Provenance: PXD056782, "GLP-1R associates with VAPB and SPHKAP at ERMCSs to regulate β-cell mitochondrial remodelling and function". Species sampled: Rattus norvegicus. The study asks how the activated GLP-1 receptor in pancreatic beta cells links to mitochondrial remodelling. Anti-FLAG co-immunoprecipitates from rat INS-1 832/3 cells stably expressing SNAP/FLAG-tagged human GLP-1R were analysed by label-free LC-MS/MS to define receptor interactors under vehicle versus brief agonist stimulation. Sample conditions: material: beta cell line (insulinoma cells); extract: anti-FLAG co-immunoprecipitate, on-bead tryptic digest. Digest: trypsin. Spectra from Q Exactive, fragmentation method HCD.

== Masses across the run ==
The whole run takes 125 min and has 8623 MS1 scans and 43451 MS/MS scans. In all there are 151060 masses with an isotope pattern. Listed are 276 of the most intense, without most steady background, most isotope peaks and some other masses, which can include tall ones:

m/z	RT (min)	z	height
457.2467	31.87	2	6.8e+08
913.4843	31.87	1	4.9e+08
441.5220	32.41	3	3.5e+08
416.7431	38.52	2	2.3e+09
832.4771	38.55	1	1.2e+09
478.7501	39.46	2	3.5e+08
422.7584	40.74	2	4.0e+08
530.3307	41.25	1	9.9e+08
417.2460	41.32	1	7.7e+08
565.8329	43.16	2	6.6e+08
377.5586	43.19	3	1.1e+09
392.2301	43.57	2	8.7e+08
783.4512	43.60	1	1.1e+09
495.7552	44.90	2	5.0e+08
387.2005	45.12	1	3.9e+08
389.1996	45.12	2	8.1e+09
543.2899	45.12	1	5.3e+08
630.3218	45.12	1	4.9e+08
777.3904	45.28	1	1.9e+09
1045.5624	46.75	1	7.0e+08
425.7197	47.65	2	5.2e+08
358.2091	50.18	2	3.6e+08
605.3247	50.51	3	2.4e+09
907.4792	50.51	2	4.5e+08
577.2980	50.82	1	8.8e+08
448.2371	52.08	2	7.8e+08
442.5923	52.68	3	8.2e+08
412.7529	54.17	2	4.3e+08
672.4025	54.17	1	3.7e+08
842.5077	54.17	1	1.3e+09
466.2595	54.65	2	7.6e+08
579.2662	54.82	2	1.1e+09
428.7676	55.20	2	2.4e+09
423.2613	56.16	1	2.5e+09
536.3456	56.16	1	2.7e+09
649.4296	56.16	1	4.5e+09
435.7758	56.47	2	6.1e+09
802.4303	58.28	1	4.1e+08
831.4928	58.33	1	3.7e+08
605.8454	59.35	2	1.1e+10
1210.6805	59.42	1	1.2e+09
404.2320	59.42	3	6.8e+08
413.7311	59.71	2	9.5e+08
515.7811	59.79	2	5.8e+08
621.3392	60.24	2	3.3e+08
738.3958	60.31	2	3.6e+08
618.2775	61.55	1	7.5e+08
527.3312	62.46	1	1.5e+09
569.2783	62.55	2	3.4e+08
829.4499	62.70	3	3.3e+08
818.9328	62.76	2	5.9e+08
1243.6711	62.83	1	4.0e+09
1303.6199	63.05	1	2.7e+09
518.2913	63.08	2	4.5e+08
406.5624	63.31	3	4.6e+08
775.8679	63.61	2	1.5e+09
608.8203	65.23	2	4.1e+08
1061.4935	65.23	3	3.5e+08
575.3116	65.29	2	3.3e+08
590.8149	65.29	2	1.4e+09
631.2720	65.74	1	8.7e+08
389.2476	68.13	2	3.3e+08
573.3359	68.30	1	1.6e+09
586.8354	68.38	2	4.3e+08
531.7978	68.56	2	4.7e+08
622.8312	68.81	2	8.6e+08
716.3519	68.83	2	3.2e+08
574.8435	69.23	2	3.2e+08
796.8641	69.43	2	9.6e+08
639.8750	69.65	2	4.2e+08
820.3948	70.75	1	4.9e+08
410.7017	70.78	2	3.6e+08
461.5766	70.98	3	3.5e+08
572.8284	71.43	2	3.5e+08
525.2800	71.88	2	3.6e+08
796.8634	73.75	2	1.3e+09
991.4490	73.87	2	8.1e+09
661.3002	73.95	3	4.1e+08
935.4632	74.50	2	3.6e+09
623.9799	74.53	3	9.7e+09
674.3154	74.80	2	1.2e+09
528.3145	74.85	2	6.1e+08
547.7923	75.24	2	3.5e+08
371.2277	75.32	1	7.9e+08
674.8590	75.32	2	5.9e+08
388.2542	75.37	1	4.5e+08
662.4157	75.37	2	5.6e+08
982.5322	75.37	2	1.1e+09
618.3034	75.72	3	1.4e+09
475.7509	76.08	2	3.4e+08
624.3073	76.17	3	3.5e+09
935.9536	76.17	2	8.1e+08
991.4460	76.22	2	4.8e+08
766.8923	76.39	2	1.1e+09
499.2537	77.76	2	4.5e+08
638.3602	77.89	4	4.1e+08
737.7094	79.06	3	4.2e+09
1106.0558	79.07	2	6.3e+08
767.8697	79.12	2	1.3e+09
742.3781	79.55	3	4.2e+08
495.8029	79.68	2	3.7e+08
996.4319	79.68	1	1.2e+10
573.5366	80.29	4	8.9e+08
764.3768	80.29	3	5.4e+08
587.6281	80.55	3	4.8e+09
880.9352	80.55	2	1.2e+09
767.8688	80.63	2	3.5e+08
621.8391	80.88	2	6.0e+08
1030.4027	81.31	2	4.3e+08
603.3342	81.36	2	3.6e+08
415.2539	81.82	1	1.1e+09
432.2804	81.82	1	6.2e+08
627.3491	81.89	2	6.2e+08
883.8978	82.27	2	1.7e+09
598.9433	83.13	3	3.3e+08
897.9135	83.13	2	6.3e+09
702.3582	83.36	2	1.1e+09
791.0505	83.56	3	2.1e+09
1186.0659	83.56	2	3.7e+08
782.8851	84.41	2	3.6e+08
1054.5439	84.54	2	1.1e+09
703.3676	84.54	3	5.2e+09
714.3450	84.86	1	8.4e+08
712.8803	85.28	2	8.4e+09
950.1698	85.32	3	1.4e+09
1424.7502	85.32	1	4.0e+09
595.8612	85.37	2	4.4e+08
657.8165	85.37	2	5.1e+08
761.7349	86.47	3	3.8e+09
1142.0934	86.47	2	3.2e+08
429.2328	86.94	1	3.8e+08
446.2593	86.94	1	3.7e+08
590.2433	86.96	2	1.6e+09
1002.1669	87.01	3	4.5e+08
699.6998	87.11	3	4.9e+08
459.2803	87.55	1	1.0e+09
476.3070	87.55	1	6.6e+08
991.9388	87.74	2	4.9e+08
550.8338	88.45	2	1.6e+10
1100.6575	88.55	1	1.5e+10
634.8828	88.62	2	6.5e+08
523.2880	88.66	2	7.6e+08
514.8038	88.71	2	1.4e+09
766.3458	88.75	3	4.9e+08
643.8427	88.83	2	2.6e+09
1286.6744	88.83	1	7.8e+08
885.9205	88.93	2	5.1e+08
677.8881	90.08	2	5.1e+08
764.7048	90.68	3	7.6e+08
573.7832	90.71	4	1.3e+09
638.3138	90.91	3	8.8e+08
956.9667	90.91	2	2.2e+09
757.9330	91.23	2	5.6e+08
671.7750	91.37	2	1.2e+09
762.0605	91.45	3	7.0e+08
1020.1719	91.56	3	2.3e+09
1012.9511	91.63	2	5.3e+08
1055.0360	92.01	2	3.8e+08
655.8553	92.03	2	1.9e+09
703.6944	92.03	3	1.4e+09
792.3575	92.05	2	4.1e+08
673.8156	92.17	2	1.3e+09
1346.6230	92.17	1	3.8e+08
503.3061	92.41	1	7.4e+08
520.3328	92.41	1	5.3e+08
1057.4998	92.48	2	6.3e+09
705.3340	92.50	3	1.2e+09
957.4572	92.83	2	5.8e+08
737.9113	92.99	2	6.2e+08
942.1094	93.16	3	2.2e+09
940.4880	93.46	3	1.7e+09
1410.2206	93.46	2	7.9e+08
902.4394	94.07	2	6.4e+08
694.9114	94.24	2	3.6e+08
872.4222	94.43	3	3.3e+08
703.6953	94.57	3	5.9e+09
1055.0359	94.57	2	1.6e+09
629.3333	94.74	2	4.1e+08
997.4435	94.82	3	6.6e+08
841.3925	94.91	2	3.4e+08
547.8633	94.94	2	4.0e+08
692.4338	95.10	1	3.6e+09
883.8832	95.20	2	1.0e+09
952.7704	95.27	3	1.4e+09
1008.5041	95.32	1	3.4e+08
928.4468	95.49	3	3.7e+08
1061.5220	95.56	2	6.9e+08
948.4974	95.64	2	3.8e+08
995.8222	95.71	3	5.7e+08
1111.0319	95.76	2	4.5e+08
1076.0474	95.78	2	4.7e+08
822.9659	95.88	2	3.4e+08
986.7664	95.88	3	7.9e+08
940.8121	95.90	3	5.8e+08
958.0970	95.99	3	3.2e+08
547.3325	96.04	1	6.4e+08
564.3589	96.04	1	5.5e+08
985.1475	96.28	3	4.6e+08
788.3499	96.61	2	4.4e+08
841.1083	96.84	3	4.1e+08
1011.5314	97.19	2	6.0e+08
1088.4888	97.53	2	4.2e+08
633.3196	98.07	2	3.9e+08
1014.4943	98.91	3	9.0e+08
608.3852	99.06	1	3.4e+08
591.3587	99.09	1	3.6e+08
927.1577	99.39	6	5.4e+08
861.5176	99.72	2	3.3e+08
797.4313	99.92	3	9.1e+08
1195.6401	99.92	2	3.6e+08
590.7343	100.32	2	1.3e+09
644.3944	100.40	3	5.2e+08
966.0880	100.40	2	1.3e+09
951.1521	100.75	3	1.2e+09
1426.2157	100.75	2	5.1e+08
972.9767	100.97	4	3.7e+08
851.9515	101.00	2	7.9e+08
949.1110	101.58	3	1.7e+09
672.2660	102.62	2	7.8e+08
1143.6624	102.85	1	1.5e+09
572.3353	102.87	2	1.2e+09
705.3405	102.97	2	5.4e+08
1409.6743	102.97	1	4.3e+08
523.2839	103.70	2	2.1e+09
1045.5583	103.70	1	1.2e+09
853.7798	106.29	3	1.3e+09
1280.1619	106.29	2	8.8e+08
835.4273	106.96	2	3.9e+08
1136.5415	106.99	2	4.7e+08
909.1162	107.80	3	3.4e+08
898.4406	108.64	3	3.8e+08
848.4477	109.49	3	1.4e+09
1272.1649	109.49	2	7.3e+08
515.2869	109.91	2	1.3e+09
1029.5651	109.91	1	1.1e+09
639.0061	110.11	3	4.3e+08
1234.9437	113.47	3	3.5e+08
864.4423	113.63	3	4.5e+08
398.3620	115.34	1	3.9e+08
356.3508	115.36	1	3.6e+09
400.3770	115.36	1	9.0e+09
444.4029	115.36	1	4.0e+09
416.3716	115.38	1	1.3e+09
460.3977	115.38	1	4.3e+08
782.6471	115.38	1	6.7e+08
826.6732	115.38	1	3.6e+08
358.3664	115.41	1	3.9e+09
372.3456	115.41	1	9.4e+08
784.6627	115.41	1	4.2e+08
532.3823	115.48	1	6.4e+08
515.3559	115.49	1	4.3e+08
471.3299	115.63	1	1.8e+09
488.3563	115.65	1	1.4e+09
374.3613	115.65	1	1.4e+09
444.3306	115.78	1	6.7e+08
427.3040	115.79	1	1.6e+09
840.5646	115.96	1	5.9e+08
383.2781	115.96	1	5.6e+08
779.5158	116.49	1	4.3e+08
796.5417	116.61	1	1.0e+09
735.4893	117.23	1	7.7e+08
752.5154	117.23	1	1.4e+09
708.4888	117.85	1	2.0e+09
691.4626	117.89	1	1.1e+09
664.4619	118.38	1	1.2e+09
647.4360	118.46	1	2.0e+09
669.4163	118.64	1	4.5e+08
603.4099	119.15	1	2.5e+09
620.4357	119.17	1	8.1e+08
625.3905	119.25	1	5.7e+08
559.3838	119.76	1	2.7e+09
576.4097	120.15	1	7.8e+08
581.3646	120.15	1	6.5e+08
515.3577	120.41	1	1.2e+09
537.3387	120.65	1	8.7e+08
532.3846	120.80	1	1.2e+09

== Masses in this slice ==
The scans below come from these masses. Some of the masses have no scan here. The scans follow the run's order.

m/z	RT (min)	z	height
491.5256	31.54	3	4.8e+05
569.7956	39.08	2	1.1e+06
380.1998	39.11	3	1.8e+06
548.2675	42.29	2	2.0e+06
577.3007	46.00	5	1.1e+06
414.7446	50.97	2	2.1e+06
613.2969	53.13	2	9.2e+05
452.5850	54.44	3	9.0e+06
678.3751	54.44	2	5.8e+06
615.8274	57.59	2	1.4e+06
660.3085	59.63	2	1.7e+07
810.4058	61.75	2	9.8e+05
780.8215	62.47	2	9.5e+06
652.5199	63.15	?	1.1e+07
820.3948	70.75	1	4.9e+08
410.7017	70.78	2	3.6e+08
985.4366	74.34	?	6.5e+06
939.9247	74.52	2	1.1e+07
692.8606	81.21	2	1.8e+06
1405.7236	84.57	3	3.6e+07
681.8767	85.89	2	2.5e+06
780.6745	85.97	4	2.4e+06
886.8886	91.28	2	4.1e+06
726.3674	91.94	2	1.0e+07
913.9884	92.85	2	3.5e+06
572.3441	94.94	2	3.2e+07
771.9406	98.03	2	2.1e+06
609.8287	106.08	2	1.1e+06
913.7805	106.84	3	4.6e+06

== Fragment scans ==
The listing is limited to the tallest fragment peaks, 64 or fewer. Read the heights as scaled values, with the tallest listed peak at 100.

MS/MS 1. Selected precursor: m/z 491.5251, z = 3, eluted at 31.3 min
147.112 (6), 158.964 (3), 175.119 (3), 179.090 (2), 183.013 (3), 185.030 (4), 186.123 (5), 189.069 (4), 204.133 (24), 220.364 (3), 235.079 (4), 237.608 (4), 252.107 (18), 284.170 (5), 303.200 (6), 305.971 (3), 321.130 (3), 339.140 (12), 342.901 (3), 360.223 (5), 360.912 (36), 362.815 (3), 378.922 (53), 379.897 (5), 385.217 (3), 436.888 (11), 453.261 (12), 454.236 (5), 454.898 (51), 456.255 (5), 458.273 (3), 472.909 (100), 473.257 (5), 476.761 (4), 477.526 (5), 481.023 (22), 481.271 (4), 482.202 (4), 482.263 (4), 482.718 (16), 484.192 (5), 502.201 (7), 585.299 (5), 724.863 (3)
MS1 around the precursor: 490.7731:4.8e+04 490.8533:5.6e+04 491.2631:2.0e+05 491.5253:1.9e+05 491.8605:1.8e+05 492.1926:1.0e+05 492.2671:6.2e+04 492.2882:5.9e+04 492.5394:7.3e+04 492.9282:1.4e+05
Peptide candidates: none found

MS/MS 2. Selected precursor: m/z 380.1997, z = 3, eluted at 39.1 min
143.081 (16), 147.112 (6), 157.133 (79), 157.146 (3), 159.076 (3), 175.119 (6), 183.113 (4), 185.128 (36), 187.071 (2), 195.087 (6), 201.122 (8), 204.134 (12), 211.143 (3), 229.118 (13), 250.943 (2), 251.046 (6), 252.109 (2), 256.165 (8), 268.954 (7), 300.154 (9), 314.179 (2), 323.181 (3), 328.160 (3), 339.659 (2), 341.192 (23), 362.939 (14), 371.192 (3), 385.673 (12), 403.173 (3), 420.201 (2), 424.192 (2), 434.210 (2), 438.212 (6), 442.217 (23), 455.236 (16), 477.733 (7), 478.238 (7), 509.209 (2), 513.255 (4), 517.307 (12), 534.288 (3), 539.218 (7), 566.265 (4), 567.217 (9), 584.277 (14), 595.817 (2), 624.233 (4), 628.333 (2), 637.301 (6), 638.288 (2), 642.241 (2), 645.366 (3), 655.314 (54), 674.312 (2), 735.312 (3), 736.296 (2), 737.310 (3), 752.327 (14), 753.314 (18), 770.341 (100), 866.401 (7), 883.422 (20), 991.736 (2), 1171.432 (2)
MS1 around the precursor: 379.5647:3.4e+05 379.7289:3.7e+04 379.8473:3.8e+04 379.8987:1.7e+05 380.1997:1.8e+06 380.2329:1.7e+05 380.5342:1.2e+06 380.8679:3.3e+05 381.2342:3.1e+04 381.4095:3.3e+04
Peptide candidates:
  IAALDAENHGK (0.99)
Ion assignments:
147.112  y1
204.134  y2
341.192  y3
455.236  y4
584.277  y5
655.314  y6
328.160  y6^2
770.341  y7
385.673  y7^2
883.422  y8
442.217  y8^2
477.733  y9^2
513.255  y10^2
185.128  b2
256.165  b3
323.181  y3-H2O
438.212  y4-NH3
566.265  y5-H2O
637.301  y6-H2O
638.288  y6-NH3
752.327  y7-H2O
753.314  y7-NH3
866.401  y8-NH3
157.133  a2
143.081  int. AA
159.076  int. DA-CO
187.071  int. DA
195.087  int. HG
201.122  int. LD-CO
229.118  int. LD
252.109  int. NH
300.154  int. ALD
371.192  int. AALD
478.238  y9^2+i

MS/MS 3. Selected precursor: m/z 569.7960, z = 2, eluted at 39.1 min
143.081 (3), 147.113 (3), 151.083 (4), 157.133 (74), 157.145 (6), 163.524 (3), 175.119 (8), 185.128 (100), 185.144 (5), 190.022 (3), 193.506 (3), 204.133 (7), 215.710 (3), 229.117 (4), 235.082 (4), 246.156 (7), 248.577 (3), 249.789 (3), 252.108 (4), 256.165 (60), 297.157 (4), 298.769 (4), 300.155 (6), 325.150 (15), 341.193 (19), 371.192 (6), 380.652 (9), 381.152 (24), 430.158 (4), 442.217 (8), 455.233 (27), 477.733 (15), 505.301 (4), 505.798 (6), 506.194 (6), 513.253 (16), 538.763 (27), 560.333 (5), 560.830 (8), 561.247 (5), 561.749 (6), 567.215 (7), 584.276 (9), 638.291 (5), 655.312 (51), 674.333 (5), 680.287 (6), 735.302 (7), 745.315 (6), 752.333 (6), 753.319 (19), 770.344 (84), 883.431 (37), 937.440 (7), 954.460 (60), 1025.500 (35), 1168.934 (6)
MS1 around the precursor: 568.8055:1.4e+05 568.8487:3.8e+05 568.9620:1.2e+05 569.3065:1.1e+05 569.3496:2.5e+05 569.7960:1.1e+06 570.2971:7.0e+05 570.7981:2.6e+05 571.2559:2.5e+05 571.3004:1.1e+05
Same neutral mass as scan 2, at another charge and at about the same time. Shared peaks include scan 2's y4, y5, y6, y7, y8, y8^2, y9^2 and y10^2.
Peptide candidates:
  IAALDAENHGK (0.99)
Ion assignments:
147.113  y1
204.133  y2
341.193  y3
455.233  y4
584.276  y5
655.312  y6
770.344  y7
883.431  y8
442.217  y8^2
954.460  y9
477.733  y9^2
1025.500  y10
513.253  y10^2
185.128  b2
256.165  b3
638.291  y6-NH3
752.333  y7-H2O
753.319  y7-NH3
937.440  y9-NH3
157.133  a2
143.081  int. AA
229.117  int. LD
252.108  int. NH
300.155  int. ALD
371.192  int. AALD
381.152  int. ENH
430.158  int. DAEN

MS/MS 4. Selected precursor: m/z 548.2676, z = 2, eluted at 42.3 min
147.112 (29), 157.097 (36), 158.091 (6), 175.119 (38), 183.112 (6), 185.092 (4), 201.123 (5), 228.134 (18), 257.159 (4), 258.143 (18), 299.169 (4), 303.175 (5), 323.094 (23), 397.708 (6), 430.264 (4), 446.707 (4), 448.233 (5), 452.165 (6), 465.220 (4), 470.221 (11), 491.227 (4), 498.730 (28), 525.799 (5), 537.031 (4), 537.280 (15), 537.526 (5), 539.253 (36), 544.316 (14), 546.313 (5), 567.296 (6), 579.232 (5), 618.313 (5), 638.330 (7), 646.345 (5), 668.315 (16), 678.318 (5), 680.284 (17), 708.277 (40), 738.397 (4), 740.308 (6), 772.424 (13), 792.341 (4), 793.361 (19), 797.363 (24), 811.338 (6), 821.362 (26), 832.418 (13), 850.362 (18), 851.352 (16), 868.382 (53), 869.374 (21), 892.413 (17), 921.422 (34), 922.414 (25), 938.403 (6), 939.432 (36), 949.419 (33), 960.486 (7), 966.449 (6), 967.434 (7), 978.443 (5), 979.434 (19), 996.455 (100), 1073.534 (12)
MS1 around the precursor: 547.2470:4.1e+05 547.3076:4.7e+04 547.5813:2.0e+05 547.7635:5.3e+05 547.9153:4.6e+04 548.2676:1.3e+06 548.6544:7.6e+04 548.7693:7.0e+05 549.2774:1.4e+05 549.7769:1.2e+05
Peptide candidates:
  VGAAEEELQK with a sodium ion in place of a proton (+21.982 Da) (unlocalised) (0.90)
Ion assignments:
147.112  y1
668.315  y5
797.363  y6
939.432  y8
470.221  y8^2
996.455  y9
498.730  y9^2
157.097  b2
228.134  b3
299.169  b4
579.232  b6
708.277  b7
821.362  b8
949.419  b9
257.159  y2-H2O
258.143  y2-NH3
921.422  y8-H2O
922.414  y8-NH3
978.443  y9-H2O
979.434  y9-NH3
680.284  a7
793.361  a8
539.253  precursor-H2O^2

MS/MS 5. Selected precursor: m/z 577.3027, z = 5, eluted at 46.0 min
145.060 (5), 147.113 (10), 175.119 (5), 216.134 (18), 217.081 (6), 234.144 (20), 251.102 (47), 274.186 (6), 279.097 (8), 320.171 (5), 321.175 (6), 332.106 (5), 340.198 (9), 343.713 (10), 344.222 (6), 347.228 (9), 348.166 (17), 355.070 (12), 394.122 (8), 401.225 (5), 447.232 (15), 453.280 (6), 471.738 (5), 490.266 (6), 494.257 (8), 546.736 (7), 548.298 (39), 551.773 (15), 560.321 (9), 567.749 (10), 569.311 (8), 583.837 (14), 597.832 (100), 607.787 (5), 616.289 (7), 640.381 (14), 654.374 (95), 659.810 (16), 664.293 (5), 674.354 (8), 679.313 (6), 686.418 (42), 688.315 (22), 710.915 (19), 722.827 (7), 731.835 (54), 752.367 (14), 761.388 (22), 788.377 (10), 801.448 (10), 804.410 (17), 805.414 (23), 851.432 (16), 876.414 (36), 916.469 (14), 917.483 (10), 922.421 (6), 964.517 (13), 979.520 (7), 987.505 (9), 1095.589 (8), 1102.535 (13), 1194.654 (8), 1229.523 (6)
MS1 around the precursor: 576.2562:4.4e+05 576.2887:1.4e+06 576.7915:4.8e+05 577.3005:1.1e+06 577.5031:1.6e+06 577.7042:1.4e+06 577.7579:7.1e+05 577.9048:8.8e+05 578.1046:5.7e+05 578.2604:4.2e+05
Peptide candidates:
  SKKPARPNSEVLLSGSEDADDPNKLSK (0.99)
Ion assignments:
147.113  y1
234.144  y2
347.228  y3
686.418  y6
343.713  y6^2
801.448  y7
401.225  y7^2
916.469  y8
987.505  y9
494.257  y9^2
1102.535  y10
551.773  y10^2
616.289  y11^2
659.810  y12^2
688.315  y13^2
731.835  y14^2
788.377  y15^2
216.134  b2
1095.589  b10
548.298  b10^2
1194.654  b11
597.832  b11^2
654.374  b12^2
710.915  b13^2
679.313  y13-H2O^2
722.827  y14-H2O^2
145.060  int. SG
217.081  int. SE
332.106  int. SED
340.198  int. PNK
453.280  int. PNKL

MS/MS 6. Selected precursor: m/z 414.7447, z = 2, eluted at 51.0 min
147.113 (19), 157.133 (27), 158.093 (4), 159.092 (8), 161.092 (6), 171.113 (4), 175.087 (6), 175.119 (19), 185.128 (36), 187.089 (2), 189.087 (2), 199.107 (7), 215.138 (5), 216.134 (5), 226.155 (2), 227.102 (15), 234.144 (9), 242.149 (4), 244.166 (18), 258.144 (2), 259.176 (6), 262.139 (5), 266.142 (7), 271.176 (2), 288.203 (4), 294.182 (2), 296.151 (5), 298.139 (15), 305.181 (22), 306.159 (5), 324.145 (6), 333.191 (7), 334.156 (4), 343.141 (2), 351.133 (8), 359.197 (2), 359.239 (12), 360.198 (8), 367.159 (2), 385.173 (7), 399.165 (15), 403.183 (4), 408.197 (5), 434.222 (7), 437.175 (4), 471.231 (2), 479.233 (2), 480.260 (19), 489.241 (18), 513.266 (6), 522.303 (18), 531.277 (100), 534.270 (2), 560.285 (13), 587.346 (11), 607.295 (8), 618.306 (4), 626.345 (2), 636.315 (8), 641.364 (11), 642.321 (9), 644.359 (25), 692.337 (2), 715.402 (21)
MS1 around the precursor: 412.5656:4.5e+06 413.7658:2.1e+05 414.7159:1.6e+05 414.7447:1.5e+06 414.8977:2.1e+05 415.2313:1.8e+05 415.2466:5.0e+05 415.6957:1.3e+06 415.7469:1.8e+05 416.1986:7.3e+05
Peptide candidates:
  IAIPEASK (0.99)
Ion assignments:
147.113  y1
234.144  y2
305.181  y3
434.222  y4
531.277  y5
266.142  y5^2
644.359  y6
715.402  y7
185.128  b2
216.134  y2-H2O
513.266  y5-H2O
626.345  y6-H2O
157.133  a2
199.107  int. PE-CO
227.102  int. PE
298.139  int. PEA
385.173  int. PEAS
Probable co-eluting peptide: GGGHVAQIYAIR/3 at m/z 414.56, with y1 175.119, y2 288.203, y3 359.239, b5 408.197, b6 479.233, y4 522.303, b7 607.295

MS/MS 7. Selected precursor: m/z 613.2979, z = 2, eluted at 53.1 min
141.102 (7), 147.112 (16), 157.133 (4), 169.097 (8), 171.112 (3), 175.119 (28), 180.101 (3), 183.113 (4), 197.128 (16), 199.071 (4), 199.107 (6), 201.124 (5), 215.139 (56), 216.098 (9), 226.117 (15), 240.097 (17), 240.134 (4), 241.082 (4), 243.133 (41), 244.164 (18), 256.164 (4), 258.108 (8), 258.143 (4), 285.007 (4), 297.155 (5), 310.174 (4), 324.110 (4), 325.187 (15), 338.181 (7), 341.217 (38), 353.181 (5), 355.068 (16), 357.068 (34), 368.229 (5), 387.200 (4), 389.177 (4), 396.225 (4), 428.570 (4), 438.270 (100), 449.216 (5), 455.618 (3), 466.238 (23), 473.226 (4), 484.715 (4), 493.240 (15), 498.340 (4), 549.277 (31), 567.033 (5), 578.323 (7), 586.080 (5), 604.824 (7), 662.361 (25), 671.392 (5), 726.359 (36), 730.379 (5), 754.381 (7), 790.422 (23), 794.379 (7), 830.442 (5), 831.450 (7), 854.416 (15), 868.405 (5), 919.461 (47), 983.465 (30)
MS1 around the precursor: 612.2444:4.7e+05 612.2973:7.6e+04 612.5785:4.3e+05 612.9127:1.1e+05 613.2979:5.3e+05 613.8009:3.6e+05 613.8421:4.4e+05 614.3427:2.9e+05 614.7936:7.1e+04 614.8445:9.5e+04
Peptide candidates:
  LEEQLM[Oxidation]QYR (0.99)
Ion assignments:
175.119  y1
338.181  y2
466.238  y3
726.359  y5
854.416  y6
983.465  y7
243.133  b2
449.216  y3-NH3
549.277  y4-CH4SO
662.361  y5-CH4SO
790.422  y6-CH4SO
919.461  y7-CH4SO
215.139  a2

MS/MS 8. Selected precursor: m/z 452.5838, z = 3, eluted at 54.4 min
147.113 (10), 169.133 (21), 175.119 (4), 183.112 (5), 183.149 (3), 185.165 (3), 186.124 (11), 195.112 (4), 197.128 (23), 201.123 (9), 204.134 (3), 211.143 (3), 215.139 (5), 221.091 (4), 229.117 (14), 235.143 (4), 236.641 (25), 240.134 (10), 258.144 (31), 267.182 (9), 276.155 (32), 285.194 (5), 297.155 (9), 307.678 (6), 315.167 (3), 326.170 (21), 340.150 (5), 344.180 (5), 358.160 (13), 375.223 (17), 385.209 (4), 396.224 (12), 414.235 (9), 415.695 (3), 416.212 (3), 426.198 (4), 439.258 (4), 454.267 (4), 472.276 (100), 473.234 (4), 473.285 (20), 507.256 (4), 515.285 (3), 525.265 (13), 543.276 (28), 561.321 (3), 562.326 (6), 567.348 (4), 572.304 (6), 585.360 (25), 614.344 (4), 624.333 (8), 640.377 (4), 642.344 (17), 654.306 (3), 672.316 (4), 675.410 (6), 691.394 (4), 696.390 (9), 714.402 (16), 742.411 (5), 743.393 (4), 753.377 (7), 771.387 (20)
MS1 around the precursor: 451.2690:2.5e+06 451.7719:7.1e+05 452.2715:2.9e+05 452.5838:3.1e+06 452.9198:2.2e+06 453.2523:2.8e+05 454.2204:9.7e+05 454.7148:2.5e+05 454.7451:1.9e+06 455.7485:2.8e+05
Peptide candidates:
  GKVEEVELPVEK (0.99)
Ion assignments:
147.113  y1
276.155  y2
375.223  y3
472.276  y4
236.641  y4^2
585.360  y5
714.402  y6
186.124  b2
285.194  b3
414.235  b4
543.276  b5
642.344  b6
771.387  b7
258.144  y2-H2O
454.267  y4-H2O
567.348  y5-H2O
696.390  y6-H2O
267.182  b3-H2O
396.224  b4-H2O
525.265  b5-H2O
624.333  b6-H2O
753.377  b7-H2O
515.285  a5
743.393  a7
169.133  int. PV-CO
183.149  int. LP-CO
197.128  int. PV
201.123  int. VE-CO
211.143  int. LP
229.117  int. VE
326.170  int. PVE
340.150  int. VEE-H2O
358.160  int. VEE
439.258  int. VELP

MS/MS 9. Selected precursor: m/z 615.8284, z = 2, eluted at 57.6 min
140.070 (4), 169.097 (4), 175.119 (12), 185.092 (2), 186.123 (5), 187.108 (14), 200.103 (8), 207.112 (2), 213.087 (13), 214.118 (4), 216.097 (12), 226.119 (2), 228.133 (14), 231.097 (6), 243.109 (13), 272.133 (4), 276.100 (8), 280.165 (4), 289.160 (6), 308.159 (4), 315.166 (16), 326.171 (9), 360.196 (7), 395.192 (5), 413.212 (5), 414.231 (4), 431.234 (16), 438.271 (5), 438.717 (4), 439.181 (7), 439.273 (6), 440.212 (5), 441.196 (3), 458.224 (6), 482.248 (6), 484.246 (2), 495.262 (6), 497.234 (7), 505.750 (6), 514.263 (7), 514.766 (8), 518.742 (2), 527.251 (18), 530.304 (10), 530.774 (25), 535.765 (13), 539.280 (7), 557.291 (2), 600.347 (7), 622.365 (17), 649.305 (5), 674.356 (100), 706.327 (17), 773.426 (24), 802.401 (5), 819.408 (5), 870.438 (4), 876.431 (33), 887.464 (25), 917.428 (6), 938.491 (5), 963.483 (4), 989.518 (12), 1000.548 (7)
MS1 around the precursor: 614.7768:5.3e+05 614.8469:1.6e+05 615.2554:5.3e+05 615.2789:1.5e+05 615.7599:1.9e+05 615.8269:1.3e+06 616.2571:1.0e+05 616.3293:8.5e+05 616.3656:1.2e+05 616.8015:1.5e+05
Peptide candidates:
  ETLNVGSVAAGGR (0.99)
Ion assignments:
175.119  y1
289.160  y3
360.196  y4
431.234  y5
530.304  y6
674.356  y8
773.426  y9
887.464  y10
1000.548  y11
231.097  b2
458.224  b4
557.291  b5
272.133  y3-NH3
870.438  y10-NH3
213.087  b2-H2O
326.171  b3-H2O
440.212  b4-H2O
441.196  b4-NH3
539.280  b5-H2O
169.097  int. SV-H2O
186.123  int. NV-CO
187.108  int. SV
200.103  int. AAG
214.118  int. NV
228.133  int. LN
315.166  int. GSVA

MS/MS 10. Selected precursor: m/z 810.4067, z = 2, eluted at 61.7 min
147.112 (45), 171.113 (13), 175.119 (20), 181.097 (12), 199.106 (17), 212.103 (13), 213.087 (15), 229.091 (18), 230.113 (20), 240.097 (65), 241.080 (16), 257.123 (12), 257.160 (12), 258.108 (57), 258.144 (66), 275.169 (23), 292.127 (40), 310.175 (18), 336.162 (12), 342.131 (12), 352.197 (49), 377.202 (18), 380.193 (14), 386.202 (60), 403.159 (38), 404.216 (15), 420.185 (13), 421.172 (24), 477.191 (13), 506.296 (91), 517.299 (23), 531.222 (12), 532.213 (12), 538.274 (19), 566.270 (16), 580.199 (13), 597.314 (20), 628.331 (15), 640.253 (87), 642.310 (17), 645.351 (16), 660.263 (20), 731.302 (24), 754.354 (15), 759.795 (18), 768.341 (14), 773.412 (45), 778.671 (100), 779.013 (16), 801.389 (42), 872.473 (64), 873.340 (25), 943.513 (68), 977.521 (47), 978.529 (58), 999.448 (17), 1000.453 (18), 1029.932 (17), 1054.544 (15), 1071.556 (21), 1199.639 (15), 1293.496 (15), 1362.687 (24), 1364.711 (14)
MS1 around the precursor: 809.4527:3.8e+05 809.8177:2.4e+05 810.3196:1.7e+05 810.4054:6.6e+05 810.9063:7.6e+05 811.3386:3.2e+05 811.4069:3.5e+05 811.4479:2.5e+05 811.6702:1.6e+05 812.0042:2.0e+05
Peptide candidates:
  QEYQQAVQQLEQK (0.99)
Ion assignments:
147.112  y1
275.169  y2
404.216  y3
517.299  y4
645.351  y5
773.412  y6
872.473  y7
943.513  y8
1199.639  y10
1362.687  y11
258.108  b2
421.172  b3
257.160  y2-H2O
258.144  y2-NH3
386.202  y3-H2O
628.331  y5-NH3
1054.544  y9-NH3
240.097  b2-H2O
241.080  b2-NH3
403.159  b3-H2O
531.222  b4-H2O
532.213  b4-NH3
660.263  b5-NH3
731.302  b6-NH3
230.113  a2
801.389  precursor-H2O^2
171.113  int. AV
257.123  int. QQ
292.127  int. YQ
420.185  int. YQQ

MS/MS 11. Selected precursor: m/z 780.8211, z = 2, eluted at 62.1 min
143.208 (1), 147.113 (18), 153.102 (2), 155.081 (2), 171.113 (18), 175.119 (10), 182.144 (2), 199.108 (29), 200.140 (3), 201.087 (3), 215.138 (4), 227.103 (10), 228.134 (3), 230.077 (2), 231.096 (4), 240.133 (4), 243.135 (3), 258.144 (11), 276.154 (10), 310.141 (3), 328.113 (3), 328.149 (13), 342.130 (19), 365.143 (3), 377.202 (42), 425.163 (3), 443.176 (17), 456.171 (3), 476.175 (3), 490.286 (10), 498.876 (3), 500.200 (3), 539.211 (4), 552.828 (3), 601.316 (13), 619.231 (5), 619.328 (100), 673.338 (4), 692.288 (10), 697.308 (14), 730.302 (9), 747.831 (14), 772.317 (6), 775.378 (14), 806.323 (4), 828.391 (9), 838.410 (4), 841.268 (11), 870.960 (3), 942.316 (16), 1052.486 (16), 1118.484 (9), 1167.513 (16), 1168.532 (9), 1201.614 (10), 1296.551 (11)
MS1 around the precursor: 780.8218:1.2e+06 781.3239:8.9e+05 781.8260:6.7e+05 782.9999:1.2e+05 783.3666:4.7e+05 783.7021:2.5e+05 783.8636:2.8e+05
Peptide candidates:
  TPEDGGYSC[Dioxidation]EITEK (0.85)
Ion assignments:
147.113  y1
276.154  y2
377.202  y3
490.286  y4
619.328  y5
730.302  y13^2
199.108  b2
328.149  b3
443.176  b4
500.200  b5
942.316  b9
258.144  y2-H2O
601.316  y5-H2O
310.141  b3-H2O
425.163  b4-H2O
539.211  b6-H2O
171.113  a2
772.317  precursor-NH3^2
215.138  int. IT
227.103  int. PE
230.077  int. DGG
231.096  int. TE
243.135  int. EI
342.130  int. PED
365.143  int. GGYS
456.171  int. PEDGG
619.231  int. PEDGGY

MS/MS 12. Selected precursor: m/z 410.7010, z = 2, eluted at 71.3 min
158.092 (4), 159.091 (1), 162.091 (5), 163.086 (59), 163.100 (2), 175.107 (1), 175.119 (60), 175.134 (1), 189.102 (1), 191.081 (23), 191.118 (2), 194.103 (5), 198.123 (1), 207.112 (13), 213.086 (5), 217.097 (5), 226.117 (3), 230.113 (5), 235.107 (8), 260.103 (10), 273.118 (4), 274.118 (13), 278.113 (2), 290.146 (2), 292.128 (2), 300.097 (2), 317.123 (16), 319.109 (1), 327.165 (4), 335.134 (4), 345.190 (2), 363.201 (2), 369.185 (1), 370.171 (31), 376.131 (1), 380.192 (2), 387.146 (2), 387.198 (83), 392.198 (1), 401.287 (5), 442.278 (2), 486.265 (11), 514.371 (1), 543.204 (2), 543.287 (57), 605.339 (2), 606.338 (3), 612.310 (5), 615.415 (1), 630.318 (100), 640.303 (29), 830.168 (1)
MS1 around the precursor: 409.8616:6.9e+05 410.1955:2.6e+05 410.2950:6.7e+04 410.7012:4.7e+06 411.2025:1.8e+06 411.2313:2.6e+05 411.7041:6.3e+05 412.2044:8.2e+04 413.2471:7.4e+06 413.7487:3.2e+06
Peptide candidates:
  YNGVPDR (0.99)
Ion assignments:
175.119  y1
290.146  y2
387.198  y3
486.265  y4
543.287  y5
278.113  b2
335.134  b3
158.092  y1-NH3
273.118  y2-NH3
369.185  y3-H2O
370.171  y3-NH3
640.303  y6-NH3
260.103  b2-H2O
317.123  b3-H2O
213.086  int. PD

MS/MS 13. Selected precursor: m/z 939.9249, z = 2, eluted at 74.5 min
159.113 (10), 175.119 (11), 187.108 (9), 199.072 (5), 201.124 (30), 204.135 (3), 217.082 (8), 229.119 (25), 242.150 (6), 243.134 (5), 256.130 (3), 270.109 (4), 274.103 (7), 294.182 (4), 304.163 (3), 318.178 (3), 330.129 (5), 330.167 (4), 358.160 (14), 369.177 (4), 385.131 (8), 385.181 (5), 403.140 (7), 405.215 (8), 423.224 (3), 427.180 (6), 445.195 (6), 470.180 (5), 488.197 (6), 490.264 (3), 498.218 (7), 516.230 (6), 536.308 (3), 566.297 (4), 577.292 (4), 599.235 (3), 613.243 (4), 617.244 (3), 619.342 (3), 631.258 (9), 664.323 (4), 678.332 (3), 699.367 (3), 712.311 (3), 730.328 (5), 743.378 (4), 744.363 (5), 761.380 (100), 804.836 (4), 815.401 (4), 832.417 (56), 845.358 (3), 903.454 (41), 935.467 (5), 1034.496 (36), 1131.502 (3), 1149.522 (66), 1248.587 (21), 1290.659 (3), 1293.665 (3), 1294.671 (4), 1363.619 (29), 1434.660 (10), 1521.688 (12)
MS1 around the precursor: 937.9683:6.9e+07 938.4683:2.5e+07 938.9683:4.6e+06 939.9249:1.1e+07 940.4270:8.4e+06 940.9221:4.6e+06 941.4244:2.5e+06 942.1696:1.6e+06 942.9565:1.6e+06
Peptide candidates:
  DLESADVDMAAPSSSVER (0.99)
Ion assignments:
175.119  y1
304.163  y2
490.264  y4
577.292  y5
664.323  y6
761.380  y7
832.417  y8
903.454  y9
1034.496  y10
1149.522  y11
1248.587  y12
1363.619  y13
1434.660  y14
1521.688  y15
229.119  b2
358.160  b3
445.195  b4
516.230  b5
631.258  b6
730.328  b7
845.358  b8
743.378  y7-H2O
744.363  y7-NH3
815.401  y8-NH3
1131.502  y11-H2O
427.180  b4-H2O
498.218  b5-H2O
613.243  b6-H2O
712.311  b7-H2O
201.124  a2
330.167  a3
159.113  int. SV-CO
187.108  int. SV
199.072  int. ES-H2O
217.082  int. ES
243.134  int. LE
256.130  int. APS
274.103  int. SAD
330.129  int. DVD

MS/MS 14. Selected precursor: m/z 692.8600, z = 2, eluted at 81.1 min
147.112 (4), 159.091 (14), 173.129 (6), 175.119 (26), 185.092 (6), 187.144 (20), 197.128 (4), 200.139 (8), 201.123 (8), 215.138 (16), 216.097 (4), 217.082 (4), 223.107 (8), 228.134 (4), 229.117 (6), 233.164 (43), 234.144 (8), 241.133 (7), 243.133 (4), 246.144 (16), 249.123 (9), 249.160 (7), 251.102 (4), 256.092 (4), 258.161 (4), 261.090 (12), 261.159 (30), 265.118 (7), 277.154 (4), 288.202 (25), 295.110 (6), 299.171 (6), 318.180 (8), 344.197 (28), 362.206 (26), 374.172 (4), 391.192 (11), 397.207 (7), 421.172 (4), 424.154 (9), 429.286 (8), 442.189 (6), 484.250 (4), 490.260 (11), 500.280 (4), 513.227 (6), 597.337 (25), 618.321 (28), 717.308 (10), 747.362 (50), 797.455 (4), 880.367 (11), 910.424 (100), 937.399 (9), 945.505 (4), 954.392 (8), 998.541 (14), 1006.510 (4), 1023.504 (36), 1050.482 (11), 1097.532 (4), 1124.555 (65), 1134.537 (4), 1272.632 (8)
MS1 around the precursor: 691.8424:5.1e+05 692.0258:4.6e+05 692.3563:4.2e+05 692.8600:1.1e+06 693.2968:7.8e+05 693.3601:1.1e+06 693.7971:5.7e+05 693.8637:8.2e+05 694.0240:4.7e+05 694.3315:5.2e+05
Peptide candidates:
  LFTLYEQVSER (0.99)
Ion assignments:
175.119  y1
391.192  y3
490.260  y4
618.321  y5
747.362  y6
910.424  y7
1023.504  y8
1124.555  y9
261.159  b2
362.206  b3
344.197  b3-H2O
233.164  a2
187.144  int. TL-CO
197.128  int. TL-H2O
200.139  int. QV-CO
215.138  int. TL
217.082  int. SE
228.134  int. QV
249.123  int. FT
249.160  int. LY-CO
277.154  int. LY
421.172  int. YEQ

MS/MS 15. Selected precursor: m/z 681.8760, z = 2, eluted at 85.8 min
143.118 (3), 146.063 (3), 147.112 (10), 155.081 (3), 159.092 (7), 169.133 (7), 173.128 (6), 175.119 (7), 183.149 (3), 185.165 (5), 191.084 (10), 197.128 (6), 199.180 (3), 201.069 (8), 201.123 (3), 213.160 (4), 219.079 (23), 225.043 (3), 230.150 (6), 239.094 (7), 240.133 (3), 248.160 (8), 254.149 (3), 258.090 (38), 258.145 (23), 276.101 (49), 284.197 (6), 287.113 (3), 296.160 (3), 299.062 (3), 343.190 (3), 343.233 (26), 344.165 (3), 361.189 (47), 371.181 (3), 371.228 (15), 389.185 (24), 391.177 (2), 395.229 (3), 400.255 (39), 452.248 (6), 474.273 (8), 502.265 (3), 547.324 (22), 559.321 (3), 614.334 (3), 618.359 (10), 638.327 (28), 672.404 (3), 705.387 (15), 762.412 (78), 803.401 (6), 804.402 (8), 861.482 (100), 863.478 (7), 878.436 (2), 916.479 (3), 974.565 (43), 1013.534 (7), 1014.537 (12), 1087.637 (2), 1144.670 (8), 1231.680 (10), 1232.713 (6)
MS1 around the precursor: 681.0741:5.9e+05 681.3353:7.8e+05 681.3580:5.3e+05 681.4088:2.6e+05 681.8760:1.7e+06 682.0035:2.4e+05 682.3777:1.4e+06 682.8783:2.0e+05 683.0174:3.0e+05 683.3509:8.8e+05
Peptide candidates:
  MSGLIVGSAFGPVK (0.99)
Ion assignments:
147.112  y1
343.233  y3
400.255  y4
547.324  y5
618.359  y6
705.387  y7
762.412  y8
861.482  y9
974.565  y10
1144.670  y12
219.079  b2
276.101  b3
389.185  b4
502.265  b5
201.069  b2-H2O
258.090  b3-H2O
191.084  a2
361.189  a4
474.273  a5
155.081  int. GP
169.133  int. PV-CO
185.165  int. IV-CO
197.128  int. PV
213.160  int. IV
240.133  int. SGL-H2O
254.149  int. GPV
258.145  int. SGL
284.197  int. GLI
371.228  int. SGLI

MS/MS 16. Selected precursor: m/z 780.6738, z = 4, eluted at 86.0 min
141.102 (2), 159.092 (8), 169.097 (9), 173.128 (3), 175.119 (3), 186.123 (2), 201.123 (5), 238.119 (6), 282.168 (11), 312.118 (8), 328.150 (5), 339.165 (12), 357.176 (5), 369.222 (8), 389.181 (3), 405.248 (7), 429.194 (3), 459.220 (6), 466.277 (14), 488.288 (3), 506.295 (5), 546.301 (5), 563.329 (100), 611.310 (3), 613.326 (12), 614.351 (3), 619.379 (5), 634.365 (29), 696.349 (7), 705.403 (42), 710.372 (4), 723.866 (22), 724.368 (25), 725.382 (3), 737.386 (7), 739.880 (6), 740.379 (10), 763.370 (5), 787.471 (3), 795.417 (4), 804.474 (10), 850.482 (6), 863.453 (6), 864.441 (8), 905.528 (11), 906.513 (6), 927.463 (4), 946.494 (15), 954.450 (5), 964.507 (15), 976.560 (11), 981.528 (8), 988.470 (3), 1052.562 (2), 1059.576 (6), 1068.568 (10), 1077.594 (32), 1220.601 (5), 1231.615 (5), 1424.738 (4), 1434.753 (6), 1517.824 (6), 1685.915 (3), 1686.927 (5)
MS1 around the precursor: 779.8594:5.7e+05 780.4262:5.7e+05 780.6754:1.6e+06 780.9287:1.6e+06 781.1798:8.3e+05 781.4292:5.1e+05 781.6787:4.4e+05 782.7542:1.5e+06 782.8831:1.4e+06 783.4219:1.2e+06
Peptide candidates:
  GTDGKPPPLTLPASTPAPTETLATVAAPPPPR isolated at M+1 (0.90)
Ion assignments:
175.119  y1
369.222  y3
466.277  y4
563.329  y5
282.168  y5^2
634.365  y6
705.403  y7
804.474  y8
905.528  y9
976.560  y10
1517.824  y15
1685.915  y17
459.220  b5
863.453  b9
964.507  b10
1077.594  b11
546.301  y5-NH3
946.494  b10-H2O
1059.576  b11-H2O
141.102  int. PA-CO
169.097  int. PA
173.128  int. TV-CO
186.123  int. GK
201.123  int. TV
328.150  int. PTE
357.176  int. PAST
405.248  int. PPPL
429.194  int. PTET
506.295  int. PPPLT
619.379  int. PPPLTL
1686.927  y17+i

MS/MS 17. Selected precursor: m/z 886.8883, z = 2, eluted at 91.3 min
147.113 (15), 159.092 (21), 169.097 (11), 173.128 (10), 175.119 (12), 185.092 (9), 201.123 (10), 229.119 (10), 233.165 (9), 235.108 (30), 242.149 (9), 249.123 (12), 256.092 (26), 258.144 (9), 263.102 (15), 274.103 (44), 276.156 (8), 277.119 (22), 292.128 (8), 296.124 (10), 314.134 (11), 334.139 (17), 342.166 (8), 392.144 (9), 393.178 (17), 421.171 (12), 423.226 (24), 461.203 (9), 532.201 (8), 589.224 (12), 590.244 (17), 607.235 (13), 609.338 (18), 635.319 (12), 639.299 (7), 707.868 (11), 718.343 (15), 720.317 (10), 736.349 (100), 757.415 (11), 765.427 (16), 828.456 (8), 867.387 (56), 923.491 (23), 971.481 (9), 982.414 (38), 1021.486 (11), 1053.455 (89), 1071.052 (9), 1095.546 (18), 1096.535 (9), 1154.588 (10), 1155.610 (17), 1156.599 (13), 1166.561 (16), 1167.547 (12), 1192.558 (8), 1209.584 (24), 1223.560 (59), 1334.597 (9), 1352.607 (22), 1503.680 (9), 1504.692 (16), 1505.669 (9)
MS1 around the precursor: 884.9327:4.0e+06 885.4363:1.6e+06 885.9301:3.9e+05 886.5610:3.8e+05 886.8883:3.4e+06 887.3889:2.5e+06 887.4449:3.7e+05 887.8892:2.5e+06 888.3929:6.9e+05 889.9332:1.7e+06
Peptide candidates:
  ASDFEGIADMPSEFEK (0.99)
Ion assignments:
147.113  y1
276.156  y2
423.226  y3
639.299  y5
736.349  y6
867.387  y7
982.414  y8
1053.455  y9
1223.560  y11
1352.607  y12
274.103  b3
421.171  b4
607.235  b6
720.317  b7
258.144  y2-H2O
718.343  y6-H2O
1334.597  y12-H2O
256.092  b3-H2O
532.201  b5-H2O
589.224  b6-H2O
393.178  a4
185.092  int. PS
235.108  int. DF-CO
242.149  int. GIA
249.123  int. FE-CO
263.102  int. DF
277.119  int. FE
296.124  int. PSE-H2O
314.134  int. PSE
334.139  int. FEG
392.144  int. DFE
461.203  int. PSEF
590.244  int. PSEFE

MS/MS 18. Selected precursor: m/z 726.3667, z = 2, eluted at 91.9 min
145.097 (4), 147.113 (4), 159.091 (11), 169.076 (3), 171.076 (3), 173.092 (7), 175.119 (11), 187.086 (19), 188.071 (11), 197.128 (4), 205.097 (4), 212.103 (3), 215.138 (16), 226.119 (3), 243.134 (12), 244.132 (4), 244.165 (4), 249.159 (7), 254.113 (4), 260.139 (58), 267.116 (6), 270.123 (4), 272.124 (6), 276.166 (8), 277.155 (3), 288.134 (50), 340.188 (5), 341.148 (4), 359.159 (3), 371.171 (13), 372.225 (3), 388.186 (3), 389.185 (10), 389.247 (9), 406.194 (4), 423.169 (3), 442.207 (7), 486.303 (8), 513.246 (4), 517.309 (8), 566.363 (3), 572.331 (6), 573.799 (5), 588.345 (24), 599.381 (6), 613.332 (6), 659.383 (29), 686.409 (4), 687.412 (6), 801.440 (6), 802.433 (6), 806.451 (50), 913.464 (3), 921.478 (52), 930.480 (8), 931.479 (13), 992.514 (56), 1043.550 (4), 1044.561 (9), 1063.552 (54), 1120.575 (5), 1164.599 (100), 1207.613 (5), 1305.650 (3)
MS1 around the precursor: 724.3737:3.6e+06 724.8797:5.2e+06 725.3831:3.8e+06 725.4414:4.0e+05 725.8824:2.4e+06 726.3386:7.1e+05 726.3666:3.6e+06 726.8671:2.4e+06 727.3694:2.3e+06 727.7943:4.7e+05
Peptide candidates:
  TWTAADFAAQITR (0.99)
Ion assignments:
175.119  y1
276.166  y2
389.247  y3
517.309  y4
588.345  y5
659.383  y6
806.451  y7
921.478  y8
992.514  y9
1063.552  y10
1164.599  y11
288.134  b2
389.185  b3
372.225  y3-NH3
573.799  y11-H2O^2
270.123  b2-H2O
371.171  b3-H2O
442.207  b4-H2O
513.246  b5-H2O
260.139  a2
145.097  int. TA-CO
173.092  int. TA
197.128  int. IT-H2O
215.138  int. IT
359.159  int. TAAD
159.091  W immonium

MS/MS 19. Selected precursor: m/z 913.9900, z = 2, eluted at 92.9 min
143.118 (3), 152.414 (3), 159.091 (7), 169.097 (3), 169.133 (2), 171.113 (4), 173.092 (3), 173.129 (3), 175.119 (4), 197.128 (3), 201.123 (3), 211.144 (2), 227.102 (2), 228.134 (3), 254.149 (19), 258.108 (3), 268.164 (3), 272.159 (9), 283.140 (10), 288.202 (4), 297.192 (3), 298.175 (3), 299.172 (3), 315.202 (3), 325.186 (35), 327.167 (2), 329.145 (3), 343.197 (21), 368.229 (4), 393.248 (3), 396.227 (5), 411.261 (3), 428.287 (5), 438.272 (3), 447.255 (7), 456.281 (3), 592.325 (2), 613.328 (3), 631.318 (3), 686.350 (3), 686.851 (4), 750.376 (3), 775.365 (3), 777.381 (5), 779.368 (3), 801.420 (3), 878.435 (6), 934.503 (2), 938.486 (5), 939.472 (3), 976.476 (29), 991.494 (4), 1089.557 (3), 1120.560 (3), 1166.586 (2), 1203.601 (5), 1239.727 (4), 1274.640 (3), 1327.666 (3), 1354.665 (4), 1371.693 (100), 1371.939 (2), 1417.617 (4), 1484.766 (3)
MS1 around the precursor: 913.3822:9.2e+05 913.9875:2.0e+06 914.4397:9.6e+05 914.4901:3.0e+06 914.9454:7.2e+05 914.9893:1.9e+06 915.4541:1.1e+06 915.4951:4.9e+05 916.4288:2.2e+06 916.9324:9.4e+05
Peptide candidates:
  GLTAIPANLPETMTEIR (0.99)
Ion assignments:
175.119  y1
288.202  y2
750.376  y6
976.476  y8
1089.557  y9
1203.601  y10
1274.640  y11
1371.693  y12
686.350  y12^2
1484.766  y13
171.113  b2
272.159  b3
343.197  b4
456.281  b5
631.318  y5-H2O
1354.665  y12-NH3
254.149  b3-H2O
325.186  b4-H2O
438.272  b5-H2O
143.118  a2
315.202  a4
428.287  a5
169.097  int. PA
173.092  int. TA
211.144  int. IP
227.102  int. PE
228.134  int. NL
283.140  int. PAN
299.172  int. ANL
396.227  int. IPAN
686.851  y12^2+i

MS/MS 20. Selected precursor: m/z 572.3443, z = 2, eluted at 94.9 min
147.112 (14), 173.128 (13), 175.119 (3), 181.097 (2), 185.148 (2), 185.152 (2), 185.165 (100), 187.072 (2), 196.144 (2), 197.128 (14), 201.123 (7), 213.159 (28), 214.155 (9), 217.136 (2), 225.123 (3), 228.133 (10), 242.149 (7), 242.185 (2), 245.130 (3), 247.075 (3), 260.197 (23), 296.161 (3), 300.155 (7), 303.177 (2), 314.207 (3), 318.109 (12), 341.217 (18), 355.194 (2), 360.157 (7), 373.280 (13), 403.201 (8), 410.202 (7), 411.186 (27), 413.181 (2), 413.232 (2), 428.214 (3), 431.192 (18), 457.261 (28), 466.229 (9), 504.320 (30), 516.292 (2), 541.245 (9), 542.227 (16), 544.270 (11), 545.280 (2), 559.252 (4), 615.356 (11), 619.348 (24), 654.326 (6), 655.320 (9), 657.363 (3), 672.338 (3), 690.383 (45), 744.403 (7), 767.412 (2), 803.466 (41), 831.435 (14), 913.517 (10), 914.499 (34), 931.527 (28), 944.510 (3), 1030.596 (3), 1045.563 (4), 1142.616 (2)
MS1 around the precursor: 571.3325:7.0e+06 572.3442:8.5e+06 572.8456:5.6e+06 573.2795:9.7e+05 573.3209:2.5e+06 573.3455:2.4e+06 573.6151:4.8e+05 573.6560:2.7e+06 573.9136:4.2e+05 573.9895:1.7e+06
Peptide candidates:
  LVQLADMLLK (0.99)
Ion assignments:
147.112  y1
260.197  y2
373.280  y3
504.320  y4
619.348  y5
690.383  y6
803.466  y7
931.527  y8
1030.596  y9
213.159  b2
341.217  b3
242.185  y2-H2O
913.517  y8-H2O
914.499  y8-NH3
457.261  y8-H2O^2
185.165  a2
187.072  int. AD
214.155  int. QL-CO
217.136  int. ML-CO
228.133  int. VQ
242.149  int. QL
245.130  int. ML
247.075  int. DM
300.155  int. LAD
318.109  int. ADM
360.157  int. DML
428.214  int. QLAD
431.192  int. LADM

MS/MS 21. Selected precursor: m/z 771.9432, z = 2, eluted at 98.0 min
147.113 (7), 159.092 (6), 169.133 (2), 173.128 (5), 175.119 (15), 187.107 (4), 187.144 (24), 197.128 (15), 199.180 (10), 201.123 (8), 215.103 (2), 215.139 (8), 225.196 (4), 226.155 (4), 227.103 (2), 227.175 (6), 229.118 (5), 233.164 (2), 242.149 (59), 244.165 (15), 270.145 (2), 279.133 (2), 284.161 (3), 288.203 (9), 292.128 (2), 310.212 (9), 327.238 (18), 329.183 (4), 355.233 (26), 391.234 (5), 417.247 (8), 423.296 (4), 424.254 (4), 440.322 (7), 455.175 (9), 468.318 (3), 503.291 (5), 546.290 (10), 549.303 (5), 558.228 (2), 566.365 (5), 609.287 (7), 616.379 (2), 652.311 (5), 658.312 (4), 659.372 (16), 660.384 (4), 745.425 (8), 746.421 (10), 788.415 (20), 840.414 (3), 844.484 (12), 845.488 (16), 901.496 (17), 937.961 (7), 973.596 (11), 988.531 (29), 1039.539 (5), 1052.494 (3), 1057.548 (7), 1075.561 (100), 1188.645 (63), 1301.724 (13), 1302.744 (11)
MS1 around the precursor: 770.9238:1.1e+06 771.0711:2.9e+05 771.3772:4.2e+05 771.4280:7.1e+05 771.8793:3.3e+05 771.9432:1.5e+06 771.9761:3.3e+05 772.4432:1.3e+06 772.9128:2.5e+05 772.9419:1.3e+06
Peptide candidates:
  GALLLSSLELEELR (0.99)
Ion assignments:
175.119  y1
288.203  y2
417.247  y3
546.290  y4
659.372  y5
788.415  y6
901.496  y7
988.531  y8
1075.561  y9
1188.645  y10
1301.724  y11
242.149  b3
355.233  b4
468.318  b5
1057.548  y9-H2O
327.238  a4
440.322  a5
173.128  int. LS-CO
199.180  int. LL-CO
201.123  int. LS
227.175  int. LL

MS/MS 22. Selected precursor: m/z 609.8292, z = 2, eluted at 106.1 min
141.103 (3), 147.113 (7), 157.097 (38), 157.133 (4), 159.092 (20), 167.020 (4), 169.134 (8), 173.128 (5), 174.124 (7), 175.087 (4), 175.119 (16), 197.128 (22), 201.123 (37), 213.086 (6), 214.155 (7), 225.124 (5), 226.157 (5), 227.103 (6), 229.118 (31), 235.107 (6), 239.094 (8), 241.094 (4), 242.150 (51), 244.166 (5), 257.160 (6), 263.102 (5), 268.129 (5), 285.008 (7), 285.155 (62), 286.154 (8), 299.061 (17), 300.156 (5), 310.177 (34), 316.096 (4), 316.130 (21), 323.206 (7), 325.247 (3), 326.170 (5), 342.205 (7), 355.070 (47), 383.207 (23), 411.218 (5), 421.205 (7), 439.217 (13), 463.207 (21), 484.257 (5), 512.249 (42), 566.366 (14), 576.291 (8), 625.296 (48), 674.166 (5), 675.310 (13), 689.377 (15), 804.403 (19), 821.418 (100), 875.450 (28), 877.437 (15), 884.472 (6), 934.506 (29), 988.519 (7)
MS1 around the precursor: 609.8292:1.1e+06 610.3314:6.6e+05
Peptide candidates:
  DLLADLIGCQR isolated at M+2 (0.90)
Ion assignments:
175.119  y1
463.207  y4
576.291  y5
689.377  y6
804.403  y7
875.450  y8
988.519  y9
229.118  b2
342.205  b3
286.154  y2-NH3
201.123  a2
300.156  int. LAD

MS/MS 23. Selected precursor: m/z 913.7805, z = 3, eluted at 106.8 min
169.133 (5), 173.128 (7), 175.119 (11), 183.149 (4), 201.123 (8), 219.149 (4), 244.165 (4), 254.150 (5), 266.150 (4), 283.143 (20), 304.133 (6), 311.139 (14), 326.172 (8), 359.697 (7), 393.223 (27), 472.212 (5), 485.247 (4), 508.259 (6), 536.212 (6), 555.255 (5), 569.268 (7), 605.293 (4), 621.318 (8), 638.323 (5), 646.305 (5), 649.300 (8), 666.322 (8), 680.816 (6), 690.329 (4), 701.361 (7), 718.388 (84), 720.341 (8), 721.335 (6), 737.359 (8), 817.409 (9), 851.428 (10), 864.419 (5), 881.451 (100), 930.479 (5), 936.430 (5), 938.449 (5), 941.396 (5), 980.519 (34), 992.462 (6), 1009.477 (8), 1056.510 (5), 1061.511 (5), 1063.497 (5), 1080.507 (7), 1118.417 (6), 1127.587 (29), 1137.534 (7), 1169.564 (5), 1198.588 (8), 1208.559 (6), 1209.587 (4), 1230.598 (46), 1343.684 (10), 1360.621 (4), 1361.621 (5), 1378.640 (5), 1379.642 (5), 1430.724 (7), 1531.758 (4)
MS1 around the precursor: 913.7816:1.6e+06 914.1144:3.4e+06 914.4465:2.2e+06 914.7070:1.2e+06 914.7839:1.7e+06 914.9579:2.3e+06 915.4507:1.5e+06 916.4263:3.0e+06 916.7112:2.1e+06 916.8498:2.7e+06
Peptide candidates:
  YFAGNLASGGAAGATSLCFVYPLDFAR (0.99)
Ion assignments:
175.119  y1
393.223  y3
508.259  y4
718.388  y6
359.697  y6^2
881.451  y7
980.519  y8
1127.587  y9
1230.598  y10
1343.684  y11
1430.724  y12
1531.758  y13
311.139  b2
666.322  b6
737.359  b7
938.449  b10
1009.477  b11
1080.507  b12
1137.534  b13
1208.559  b14
701.361  y6-NH3
864.419  y7-NH3
536.212  b5-NH3
649.300  b6-NH3
720.341  b7-NH3
992.462  b11-NH3
1063.497  b12-NH3
1378.640  b16-H2O
1379.642  b16-NH3
283.143  a2
173.128  int. SL-CO
201.123  int. SL
304.133  int. SLC
326.172  int. PLD

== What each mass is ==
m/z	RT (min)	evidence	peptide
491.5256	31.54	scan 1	no label
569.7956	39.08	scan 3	IAALDAENHGK
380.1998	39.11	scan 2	IAALDAENHGK
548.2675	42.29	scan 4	VGAAEEELQK, carrying a sodium ion in place of a proton (+21.982 Da) at an undetermined site
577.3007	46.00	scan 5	SKKPARPNSEVLLSGSEDADDPNKLSK
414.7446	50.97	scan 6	IAIPEASK
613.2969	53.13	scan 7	LEEQLM[Oxidation]QYR
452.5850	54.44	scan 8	GKVEEVELPVEK
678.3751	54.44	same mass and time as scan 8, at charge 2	GKVEEVELPVEK
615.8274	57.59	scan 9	ETLNVGSVAAGGR
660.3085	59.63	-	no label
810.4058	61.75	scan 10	QEYQQAVQQLEQK
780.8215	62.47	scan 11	TPEDGGYSC[Dioxidation]EITEK
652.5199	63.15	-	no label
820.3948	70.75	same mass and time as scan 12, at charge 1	YNGVPDR
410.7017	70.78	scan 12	YNGVPDR
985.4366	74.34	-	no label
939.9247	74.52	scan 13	DLESADVDMAAPSSSVER
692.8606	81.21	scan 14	LFTLYEQVSER
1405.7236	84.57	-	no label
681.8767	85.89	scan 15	MSGLIVGSAFGPVK
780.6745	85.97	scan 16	GTDGKPPPLTLPASTPAPTETLATVAAPPPPR isolated at M+1
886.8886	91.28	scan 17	ASDFEGIADMPSEFEK
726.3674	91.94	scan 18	TWTAADFAAQITR
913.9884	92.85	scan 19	GLTAIPANLPETMTEIR
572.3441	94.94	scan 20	LVQLADMLLK
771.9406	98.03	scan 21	GALLLSSLELEELR
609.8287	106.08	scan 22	DLLADLIGCQR isolated at M+2
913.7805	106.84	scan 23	YFAGNLASGGAAGATSLCFVYPLDFAR